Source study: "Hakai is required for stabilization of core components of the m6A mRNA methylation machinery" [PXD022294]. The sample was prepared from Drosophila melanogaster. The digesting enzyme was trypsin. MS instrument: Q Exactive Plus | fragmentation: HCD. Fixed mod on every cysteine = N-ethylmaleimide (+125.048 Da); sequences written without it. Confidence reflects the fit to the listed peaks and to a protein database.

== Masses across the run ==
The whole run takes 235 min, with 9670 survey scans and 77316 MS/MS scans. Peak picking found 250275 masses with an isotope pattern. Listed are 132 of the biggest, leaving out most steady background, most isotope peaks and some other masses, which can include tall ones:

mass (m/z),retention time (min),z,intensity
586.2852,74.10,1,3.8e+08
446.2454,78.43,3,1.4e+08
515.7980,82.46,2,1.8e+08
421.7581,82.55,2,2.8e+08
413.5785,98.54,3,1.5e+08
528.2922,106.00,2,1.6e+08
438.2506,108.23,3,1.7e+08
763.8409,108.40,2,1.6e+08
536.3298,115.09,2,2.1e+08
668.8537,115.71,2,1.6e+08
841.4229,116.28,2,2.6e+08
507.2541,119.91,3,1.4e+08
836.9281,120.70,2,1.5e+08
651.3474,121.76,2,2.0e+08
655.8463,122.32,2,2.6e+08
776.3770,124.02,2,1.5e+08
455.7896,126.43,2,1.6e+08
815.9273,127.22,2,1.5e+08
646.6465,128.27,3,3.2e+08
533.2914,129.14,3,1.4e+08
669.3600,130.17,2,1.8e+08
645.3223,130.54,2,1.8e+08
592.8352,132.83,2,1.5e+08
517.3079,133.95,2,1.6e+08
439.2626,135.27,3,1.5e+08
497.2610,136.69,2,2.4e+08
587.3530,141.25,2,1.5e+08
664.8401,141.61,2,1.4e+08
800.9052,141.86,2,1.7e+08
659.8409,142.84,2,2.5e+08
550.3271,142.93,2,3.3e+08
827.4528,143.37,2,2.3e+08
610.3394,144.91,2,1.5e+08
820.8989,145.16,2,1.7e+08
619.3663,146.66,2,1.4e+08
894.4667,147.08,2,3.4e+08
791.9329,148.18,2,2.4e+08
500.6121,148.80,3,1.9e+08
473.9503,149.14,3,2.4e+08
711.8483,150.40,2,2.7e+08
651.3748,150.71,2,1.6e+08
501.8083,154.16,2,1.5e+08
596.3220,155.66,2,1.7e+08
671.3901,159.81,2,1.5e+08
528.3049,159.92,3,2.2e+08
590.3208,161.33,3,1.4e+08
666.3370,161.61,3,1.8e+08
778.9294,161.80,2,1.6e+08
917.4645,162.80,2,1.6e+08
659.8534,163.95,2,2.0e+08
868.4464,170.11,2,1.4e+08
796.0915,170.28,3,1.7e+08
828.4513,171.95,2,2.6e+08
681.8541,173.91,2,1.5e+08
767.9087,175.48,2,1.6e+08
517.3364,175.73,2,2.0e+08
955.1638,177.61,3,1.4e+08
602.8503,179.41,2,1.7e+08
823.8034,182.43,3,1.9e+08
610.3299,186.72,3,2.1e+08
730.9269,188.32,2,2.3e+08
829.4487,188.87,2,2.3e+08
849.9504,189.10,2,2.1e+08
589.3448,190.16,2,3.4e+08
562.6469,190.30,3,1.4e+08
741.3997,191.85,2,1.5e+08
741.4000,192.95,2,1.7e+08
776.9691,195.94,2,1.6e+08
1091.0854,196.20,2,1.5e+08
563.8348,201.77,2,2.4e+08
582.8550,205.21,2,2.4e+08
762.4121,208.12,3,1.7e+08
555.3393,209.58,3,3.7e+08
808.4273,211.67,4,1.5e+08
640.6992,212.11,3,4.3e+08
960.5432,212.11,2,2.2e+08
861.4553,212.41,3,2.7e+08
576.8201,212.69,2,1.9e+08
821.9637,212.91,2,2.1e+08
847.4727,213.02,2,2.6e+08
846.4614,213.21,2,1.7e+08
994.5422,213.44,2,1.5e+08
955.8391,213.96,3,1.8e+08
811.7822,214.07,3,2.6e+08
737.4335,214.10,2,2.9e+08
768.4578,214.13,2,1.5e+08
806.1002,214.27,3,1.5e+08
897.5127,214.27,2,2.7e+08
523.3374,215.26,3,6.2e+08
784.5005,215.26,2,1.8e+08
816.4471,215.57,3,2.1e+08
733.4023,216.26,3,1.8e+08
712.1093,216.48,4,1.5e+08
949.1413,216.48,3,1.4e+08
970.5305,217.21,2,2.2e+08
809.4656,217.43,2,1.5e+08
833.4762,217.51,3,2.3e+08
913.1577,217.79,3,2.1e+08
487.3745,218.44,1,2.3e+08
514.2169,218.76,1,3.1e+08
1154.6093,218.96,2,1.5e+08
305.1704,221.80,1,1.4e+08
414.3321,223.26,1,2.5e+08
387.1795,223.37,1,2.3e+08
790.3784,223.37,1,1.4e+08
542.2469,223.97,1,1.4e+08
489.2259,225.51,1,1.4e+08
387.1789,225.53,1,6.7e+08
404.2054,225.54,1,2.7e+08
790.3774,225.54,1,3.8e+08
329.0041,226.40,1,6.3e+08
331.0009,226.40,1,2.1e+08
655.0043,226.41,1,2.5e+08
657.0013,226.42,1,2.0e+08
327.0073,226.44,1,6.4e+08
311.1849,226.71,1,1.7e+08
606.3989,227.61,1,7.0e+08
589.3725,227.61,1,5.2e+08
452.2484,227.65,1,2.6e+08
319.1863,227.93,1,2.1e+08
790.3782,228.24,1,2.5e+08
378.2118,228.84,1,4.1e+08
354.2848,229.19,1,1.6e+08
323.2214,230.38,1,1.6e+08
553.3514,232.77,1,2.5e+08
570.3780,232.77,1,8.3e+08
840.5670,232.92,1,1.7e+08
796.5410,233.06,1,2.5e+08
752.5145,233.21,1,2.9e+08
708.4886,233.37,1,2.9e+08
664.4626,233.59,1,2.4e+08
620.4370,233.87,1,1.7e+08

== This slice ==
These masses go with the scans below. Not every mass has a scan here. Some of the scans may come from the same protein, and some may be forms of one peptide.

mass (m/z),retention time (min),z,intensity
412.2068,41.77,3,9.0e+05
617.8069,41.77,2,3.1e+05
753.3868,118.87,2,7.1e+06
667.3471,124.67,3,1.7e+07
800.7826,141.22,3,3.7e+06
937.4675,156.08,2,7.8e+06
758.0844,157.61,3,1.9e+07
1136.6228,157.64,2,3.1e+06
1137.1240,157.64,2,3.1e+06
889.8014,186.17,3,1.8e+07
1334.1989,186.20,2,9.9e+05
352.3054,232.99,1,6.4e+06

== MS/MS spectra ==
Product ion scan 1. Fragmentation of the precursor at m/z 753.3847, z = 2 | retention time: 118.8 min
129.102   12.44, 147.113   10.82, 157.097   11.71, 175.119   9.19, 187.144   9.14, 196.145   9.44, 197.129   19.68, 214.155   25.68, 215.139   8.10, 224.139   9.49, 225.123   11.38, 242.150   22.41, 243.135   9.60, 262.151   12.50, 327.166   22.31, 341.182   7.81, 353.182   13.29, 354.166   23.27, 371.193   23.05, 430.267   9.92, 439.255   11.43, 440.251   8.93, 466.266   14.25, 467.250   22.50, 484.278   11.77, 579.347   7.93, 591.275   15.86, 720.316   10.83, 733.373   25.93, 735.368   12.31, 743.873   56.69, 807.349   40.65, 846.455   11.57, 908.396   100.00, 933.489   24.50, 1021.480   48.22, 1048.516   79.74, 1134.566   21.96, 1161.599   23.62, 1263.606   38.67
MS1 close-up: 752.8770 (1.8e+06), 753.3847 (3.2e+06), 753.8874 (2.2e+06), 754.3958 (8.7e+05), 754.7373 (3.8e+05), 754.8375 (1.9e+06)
Proposed sequence: VGSTIDSIDASEALK
Chance of being right: 0.98
From: Aldehyde oxidase 3, isoform A (AOX3, Q9VF51)
Fragment ions:
1048.516,y10
733.373,y7
933.489,y9
1161.599,y11
467.250,y9²⁺
327.166,b4-H2O
129.102,a2
157.097,b2
846.455,y8
147.113,y1
440.251,b5-H2O
Probably mixed in: QLELLTSEAEESR, charge 2, m/z 752.88; its peaks: y1 175.119, b2 242.150, y2 262.151, b3 371.193, b4 484.278, y5 591.275, y6 720.316, y7 807.349, y8 908.396, y9 1021.480, y10 1134.566, y11 1263.606

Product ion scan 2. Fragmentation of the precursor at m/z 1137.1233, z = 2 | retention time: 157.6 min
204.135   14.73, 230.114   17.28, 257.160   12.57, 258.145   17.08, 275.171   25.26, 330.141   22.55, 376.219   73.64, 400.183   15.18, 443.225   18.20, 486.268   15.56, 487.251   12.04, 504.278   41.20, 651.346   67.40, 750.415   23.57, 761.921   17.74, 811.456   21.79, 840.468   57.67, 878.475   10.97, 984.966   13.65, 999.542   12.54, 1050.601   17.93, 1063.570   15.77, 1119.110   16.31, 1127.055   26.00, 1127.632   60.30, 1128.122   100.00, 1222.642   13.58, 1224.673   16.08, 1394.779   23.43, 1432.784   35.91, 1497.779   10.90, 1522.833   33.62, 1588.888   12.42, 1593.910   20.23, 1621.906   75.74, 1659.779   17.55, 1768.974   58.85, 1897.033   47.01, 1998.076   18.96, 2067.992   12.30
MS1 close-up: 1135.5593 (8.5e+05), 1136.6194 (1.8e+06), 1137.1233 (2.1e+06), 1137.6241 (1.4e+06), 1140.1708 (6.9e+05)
Proposed sequence: SGGQILQRPLSSGLQVFQTQK via the M+1 peak
Chance of being right: 0.99
From: Aldehyde oxidase 3, isoform A (AOX3, Q9VF51)
Fragment ions:
1128.122,precursor-NH3²⁺
1621.906,b16
376.219,y3
651.346,y5
1768.974,b17
840.468,b8
1897.033,b18
504.278,y4
1432.784,y13
1522.833,b15
275.171,y2
750.415,y6
1394.779,b14
330.141,b4
811.456,b16²⁺
1593.910,a16
1998.076,b19
443.225,b5
1050.601,b10
761.921,b15²⁺
230.114,int QT
258.145,y2-NH3
1224.673,b12
1063.570,b20²⁺
486.268,y4-H2O
1222.642,y11
257.160,y2-H2O
999.542,b19²⁺
1588.888,y14
487.251,y4-NH3
878.475,y7

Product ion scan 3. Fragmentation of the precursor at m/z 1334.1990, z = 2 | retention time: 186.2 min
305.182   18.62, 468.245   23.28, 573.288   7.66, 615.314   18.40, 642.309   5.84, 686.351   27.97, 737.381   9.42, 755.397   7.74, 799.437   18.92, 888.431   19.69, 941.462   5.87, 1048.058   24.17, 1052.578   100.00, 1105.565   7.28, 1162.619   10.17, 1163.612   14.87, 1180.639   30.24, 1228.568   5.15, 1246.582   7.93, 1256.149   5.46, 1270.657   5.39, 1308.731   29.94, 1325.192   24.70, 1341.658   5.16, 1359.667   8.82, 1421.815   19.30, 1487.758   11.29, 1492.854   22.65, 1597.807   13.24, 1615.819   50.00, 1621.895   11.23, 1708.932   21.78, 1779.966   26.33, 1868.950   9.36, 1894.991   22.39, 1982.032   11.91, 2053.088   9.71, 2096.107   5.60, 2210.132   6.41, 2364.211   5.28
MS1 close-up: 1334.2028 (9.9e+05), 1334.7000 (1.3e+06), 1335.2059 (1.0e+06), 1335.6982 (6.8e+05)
Against scan 1, the neutral mass is about 1161.63 Da heavier. Moved by the same mass, divided by the ion's charge: scan 1's y1 to 1308.731 (y12 here), y7 to 1894.991 (y18 here), y9²⁺ to 1048.058 (y20²⁺ here), y10 to 2210.132 (y21 here).
Proposed sequence: VGSTIDSIDASEALKQPGVIAFYSAK
Chance of being right: 0.98
From: Aldehyde oxidase 3, isoform A (AOX3, Q9VF51)
Fragment ions:
1052.578,y10
1615.819,b16
1180.639,y11
1308.731,y12
686.351,y6
1779.966,y17
1325.192,precursor-H2O²⁺
1048.058,y20²⁺
468.245,y4
1492.854,y14
1894.991,y18
1708.932,y16
888.431,b9
1421.815,y13
799.437,y7
305.182,y3
615.314,y5
1163.612,y11-NH3
1597.807,b16-H2O
1982.032,b20
1487.758,b15
1621.895,y15
1162.619,y11-H2O
2053.088,b21
1868.950,b19
1359.667,b14
1246.582,b13
755.397,b8-H2O
573.288,b6
1105.565,y21²⁺
2210.132,y21
941.462,b10-H2O
642.309,b7-H2O
1256.149,y24²⁺
1341.658,b14-H2O
1228.568,b13-H2O

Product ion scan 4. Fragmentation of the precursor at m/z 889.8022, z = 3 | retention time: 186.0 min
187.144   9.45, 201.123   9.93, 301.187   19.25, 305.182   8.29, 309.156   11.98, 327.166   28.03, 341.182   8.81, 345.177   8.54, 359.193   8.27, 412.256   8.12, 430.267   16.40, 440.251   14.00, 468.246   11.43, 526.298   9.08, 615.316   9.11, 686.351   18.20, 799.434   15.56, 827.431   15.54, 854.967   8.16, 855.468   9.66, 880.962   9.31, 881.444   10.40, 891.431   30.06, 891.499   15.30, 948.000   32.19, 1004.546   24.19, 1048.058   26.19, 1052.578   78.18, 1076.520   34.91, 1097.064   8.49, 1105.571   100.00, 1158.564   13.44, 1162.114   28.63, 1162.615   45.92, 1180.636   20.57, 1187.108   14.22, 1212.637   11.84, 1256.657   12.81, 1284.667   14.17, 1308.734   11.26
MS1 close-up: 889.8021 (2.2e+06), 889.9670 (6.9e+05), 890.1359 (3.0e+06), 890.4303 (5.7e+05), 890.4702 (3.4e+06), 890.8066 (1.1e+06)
The same neutral mass as scan 3, at another charge and at about the same time. Shared peaks include scan 3's y5, y6, y7, y10, y11, y12, y20²⁺ and y21²⁺.
Proposed sequence: VGSTIDSIDASEALKQPGVIAFYSAK
Chance of being right: 0.99
From: Aldehyde oxidase 3, isoform A (AOX3, Q9VF51)
Fragment ions:
1105.571,y21²⁺
1052.578,y10
1162.615,y22²⁺+i
948.000,y18²⁺
1162.114,y22²⁺
327.166,b4-H2O
1048.058,y20²⁺
1004.546,y19²⁺
1180.636,y11
686.351,y6
799.434,y7
1284.667,y25²⁺
440.251,b5-H2O
1212.637,y23²⁺
468.246,y4
1308.734,y12
201.123,y2-NH3
855.468,y16²⁺+i
615.316,y5
345.177,b4
1097.064,y21-NH3²⁺
305.182,y3
359.193,int GSTI
854.967,y16²⁺

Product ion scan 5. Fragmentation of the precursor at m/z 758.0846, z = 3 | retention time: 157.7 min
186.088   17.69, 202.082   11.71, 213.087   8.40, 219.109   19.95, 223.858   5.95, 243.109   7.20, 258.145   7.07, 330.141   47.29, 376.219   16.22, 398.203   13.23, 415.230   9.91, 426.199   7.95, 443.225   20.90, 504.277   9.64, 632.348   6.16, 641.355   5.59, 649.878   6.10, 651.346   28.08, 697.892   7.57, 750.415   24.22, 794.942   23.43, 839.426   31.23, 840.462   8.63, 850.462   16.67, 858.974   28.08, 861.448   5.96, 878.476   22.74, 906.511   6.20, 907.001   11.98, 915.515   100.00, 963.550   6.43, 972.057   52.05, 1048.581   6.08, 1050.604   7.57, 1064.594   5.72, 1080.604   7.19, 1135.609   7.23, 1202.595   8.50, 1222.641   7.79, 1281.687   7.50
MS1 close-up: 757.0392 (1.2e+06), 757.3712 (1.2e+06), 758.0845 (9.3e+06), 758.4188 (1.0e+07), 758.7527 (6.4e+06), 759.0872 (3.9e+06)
Proposed sequence: SGGQILQRPLSSGLQVFQTQK
Chance of being right: 0.99
From: Aldehyde oxidase 3, isoform A (AOX3, Q9VF51)
Fragment ions:
915.515,y16²⁺
972.057,y17²⁺
330.141,b4
651.346,y5
858.974,y15²⁺
750.415,y6
794.942,y14²⁺
878.476,y7
443.225,b5
186.088,int GQ
850.462,y15-NH3²⁺
376.219,y3
907.001,y16-NH3²⁺
202.082,b3
415.230,a5
504.277,y4
840.462,b8
426.199,b5-NH3
1222.641,y11
697.892,b14²⁺
1050.604,b10
1281.687,b13
1135.609,y10
243.109,int GGQ
258.145,y2-NH3
963.550,y17-NH3²⁺
906.511,y16-H2O²⁺
632.348,b13-H2O²⁺
1048.581,y9
861.448,y7-NH3
1064.594,y19²⁺
641.355,b13²⁺

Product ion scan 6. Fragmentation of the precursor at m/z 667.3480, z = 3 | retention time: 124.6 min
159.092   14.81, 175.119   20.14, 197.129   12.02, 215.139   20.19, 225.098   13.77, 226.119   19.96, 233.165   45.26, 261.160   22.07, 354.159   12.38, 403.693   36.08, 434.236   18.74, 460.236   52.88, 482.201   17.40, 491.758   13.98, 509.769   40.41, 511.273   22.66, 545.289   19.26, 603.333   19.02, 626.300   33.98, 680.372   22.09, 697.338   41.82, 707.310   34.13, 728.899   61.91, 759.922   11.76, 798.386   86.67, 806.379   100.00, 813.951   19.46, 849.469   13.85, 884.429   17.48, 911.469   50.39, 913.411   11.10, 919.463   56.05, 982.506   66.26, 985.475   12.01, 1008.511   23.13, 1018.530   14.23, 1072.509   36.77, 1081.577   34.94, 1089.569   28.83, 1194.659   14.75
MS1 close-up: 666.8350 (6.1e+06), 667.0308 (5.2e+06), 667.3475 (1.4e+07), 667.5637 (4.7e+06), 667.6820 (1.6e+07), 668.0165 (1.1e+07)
Proposed sequence: HSEQPAGVIVALTADQAHR
Chance of being right: 0.99
From: Aldehyde oxidase 3, isoform A (AOX3, Q9VF51)
Fragment ions:
806.379,b8
798.386,y7
982.506,y9
919.463,b9
460.236,b9²⁺
911.469,y8
697.338,y6
509.769,b10²⁺
403.693,b8²⁺
1081.577,y10
707.310,b7
626.300,y5
1089.569,b11
511.273,y4
215.139,int LT
175.119,y1
226.119,int QP
545.289,b11²⁺
482.201,b4
1194.659,y11
1018.530,b10
491.758,y9²⁺
225.098,b2
354.159,b7²⁺
197.129,int LT-H2O
759.922,y15²⁺

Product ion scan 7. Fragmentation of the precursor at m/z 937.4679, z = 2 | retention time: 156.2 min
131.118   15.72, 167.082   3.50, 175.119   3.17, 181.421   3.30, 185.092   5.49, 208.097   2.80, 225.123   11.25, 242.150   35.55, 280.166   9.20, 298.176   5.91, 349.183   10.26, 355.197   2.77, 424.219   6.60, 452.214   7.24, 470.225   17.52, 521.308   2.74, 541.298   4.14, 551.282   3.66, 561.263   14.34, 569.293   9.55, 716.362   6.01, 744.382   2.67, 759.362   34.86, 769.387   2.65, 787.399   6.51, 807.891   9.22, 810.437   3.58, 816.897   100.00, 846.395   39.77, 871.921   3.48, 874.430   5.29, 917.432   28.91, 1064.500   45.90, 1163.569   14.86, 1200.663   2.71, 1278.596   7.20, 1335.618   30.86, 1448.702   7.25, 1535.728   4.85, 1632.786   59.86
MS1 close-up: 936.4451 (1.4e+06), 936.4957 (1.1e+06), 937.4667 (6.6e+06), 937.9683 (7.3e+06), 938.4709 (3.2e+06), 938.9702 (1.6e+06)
Proposed sequence: LQPSLGDVFASPTPDSSR
Chance of being right: 0.99
From: Aldehyde oxidase 3, isoform A (AOX3, Q9VF51)
Fragment ions:
816.897,y16²⁺
1632.786,y16
1064.500,y10
846.395,y8
242.150,b2
759.362,y7
1335.618,y13
917.432,y9
470.225,int PSLGD
1163.569,y11
561.263,y5
225.123,b2-NH3
349.183,y3
569.293,int PSLGDV
807.891,y16-H2O²⁺
280.166,int PSL-H2O
1448.702,y14
1278.596,y12
298.176,int PSL
185.092,int PS
1535.728,y15
810.437,b8
167.082,int PS-H2O
871.921,y17-H2O²⁺
175.119,y1
355.197,int PSLG
521.308,b5-H2O

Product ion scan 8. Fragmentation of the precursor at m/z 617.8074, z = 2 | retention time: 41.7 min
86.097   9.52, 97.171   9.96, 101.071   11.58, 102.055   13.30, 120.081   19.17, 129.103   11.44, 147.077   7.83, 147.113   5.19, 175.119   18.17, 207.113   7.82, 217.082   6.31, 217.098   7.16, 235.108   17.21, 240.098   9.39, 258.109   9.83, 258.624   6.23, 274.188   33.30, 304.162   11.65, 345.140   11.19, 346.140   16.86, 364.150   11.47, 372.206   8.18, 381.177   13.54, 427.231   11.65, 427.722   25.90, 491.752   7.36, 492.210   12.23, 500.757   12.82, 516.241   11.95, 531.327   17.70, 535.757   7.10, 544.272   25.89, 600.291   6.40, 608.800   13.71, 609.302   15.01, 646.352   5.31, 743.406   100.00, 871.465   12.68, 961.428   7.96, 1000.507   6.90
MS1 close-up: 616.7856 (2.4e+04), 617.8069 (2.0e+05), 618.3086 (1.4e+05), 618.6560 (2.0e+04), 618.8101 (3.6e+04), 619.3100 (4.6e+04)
Proposed sequence: FSEQPDKEVR
Chance of being right: 0.99
From: Aldehyde oxidase 3, isoform A (AOX3, Q9VF51)
Fragment ions:
743.406,y6
274.188,y2
427.722,y7-NH3²⁺
544.272,y9²⁺
120.081,imm F
175.119,y1
531.327,y4
235.108,b2
346.140,b3-H2O
609.302,precursor-H2O²⁺+i
608.800,precursor-H2O²⁺
102.055,imm E
500.757,y8²⁺
871.465,y7
492.210,b4
427.231,y7-H2O²⁺
101.071,imm Q
364.150,b3
345.140,int SEQ
258.109,int EQ
240.098,int EQ-H2O
372.206,y6²⁺
961.428,b8
207.113,a2
491.752,y8-H2O²⁺
217.098,b2-H2O
535.757,y9-NH3²⁺
1000.507,y8
217.082,int SE
646.352,y5

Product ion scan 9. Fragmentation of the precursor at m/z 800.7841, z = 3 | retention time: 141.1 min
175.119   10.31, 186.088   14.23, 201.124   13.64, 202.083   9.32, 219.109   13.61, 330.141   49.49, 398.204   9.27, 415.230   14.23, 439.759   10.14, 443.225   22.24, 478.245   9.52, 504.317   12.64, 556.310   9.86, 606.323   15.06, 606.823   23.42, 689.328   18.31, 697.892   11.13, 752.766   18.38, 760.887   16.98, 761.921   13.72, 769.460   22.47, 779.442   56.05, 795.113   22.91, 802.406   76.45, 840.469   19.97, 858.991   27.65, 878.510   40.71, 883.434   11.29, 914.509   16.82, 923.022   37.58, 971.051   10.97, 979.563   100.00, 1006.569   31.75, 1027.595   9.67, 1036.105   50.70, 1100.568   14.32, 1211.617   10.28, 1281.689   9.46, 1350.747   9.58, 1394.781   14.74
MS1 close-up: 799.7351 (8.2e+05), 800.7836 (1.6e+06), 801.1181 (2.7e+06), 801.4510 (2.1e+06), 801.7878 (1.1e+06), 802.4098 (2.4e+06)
Compared with scan 5, this peptide measures about 128.10 Da heavier. Recurring here: that scan's b3, b4, b5, b8, b13 and b14²⁺. Moved by the same mass: scan 5's y3 to 504.317 (y4 here), y5 to 779.442 (y6 here), y6 to 878.510 (y7 here), y7 to 1006.569 (y8 here), y11 to 1350.747 (y12 here).
Proposed sequence: SGGQILQRPLSSGLQVFQTQKK
Chance of being right: 0.99
From: Aldehyde oxidase 3, isoform A (AOX3, Q9VF51)
Fragment ions:
979.563,y17²⁺
779.442,y6
1036.105,y18²⁺
330.141,b4
878.510,y7
923.022,y16²⁺
1006.569,y8
858.991,y15²⁺
795.113,precursor-NH3³⁺
443.225,b5
840.469,b8
752.766,y20³⁺
914.509,y16-NH3²⁺
1394.781,b14
186.088,int GQ
415.230,a5
761.921,b15²⁺
201.124,int LS
504.317,y4
697.892,b14²⁺
971.051,y17-NH3²⁺
439.759,y7²⁺
556.310,b6
1027.595,y18-NH3²⁺
1350.747,y12
1281.689,b13
202.083,b3

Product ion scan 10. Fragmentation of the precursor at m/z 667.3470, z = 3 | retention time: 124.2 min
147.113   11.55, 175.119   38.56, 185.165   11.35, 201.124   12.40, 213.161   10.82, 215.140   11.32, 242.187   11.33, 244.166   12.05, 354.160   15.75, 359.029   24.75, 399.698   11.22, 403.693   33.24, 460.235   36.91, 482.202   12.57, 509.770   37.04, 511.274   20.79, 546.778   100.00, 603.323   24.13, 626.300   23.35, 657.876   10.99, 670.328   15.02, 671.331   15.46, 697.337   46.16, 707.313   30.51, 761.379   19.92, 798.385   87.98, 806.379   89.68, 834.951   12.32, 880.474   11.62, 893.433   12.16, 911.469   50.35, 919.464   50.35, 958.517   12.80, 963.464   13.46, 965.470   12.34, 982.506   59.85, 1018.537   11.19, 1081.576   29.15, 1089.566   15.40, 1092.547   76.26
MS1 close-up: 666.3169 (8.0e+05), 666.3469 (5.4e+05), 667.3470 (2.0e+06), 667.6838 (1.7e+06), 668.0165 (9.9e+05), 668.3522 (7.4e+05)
The same precursor as scan 6 and at about the same time. The peaks in common include scan 6's y1, y4, y5, y6, y7, y8, y9 and y10.
Proposed sequence: HSEQPAGVIVALTADQAHR
Chance of being right: 0.99
From: Aldehyde oxidase 3, isoform A (AOX3, Q9VF51)
Fragment ions:
806.379,b8
798.385,y7
982.506,y9
911.469,y8
919.464,b9
697.337,y6
175.119,y1
509.770,b10²⁺
460.235,b9²⁺
403.693,b8²⁺
707.313,b7
1081.576,y10
626.300,y5
511.274,y4
354.160,b7²⁺
1089.566,b11
482.202,b4
185.165,int VI-CO
215.140,int LT
399.698,y7²⁺
1018.537,b10
213.161,int VI

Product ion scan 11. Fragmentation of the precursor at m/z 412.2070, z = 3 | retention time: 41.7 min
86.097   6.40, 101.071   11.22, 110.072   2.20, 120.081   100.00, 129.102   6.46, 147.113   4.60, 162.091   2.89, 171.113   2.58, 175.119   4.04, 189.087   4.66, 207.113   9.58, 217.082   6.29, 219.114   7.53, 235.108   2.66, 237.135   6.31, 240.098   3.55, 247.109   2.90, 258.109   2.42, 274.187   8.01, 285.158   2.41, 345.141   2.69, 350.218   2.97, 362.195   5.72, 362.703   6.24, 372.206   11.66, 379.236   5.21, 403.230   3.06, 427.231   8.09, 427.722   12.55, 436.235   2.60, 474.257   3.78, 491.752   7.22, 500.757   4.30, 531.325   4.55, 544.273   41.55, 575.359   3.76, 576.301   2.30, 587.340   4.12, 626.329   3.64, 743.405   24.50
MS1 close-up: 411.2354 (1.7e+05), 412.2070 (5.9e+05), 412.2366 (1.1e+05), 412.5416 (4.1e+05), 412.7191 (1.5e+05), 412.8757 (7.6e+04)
The same neutral mass as scan 8, in a different charge state and at about the same time. The peaks in common include that scan's b2, y1, y2, y4, y6, y6²⁺, y8²⁺ and y9²⁺.
Proposed sequence: FSEQPDKEVR
Chance of being right: 0.99
From: Aldehyde oxidase 3, isoform A (AOX3, Q9VF51)
Fragment ions:
120.081,imm F
544.273,y9²⁺
743.405,y6
427.722,y7-NH3²⁺
372.206,y6²⁺
101.071,imm Q
207.113,a2
427.231,y7-H2O²⁺
274.187,y2
491.752,y8-H2O²⁺
217.082,int SE
189.087,int SE-CO
531.325,y4
500.757,y8²⁺
175.119,y1
240.098,int EQ-H2O
403.230,y3
345.141,int SEQ
235.108,b2
436.235,y7²⁺
258.109,int EQ

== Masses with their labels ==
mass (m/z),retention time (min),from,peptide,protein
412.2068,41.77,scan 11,FSEQPDKEVR,AOX3
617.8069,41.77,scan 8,FSEQPDKEVR,AOX3
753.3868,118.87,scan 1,VGSTIDSIDASEALK,AOX3
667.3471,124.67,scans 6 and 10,HSEQPAGVIVALTADQAHR,AOX3
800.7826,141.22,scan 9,SGGQILQRPLSSGLQVFQTQKK,AOX3
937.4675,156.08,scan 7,LQPSLGDVFASPTPDSSR,AOX3
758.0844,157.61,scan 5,SGGQILQRPLSSGLQVFQTQK,AOX3
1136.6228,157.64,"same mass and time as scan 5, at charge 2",SGGQILQRPLSSGLQVFQTQK,AOX3
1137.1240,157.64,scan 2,SGGQILQRPLSSGLQVFQTQK via the M+1 peak,AOX3
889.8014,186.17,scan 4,VGSTIDSIDASEALKQPGVIAFYSAK,AOX3
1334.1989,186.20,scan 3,VGSTIDSIDASEALKQPGVIAFYSAK,AOX3
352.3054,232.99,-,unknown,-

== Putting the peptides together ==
- Scans 1, 2, 3, 4, 5, 6, 7, 8, 9, 10 and 11: 7 peptides of Aldehyde oxidase 3, isoform A (AOX3, Q9VF51). These scans cover residues 501-522, 566-591, 619-637, 655-672 and 686-695 of its 1254 residues.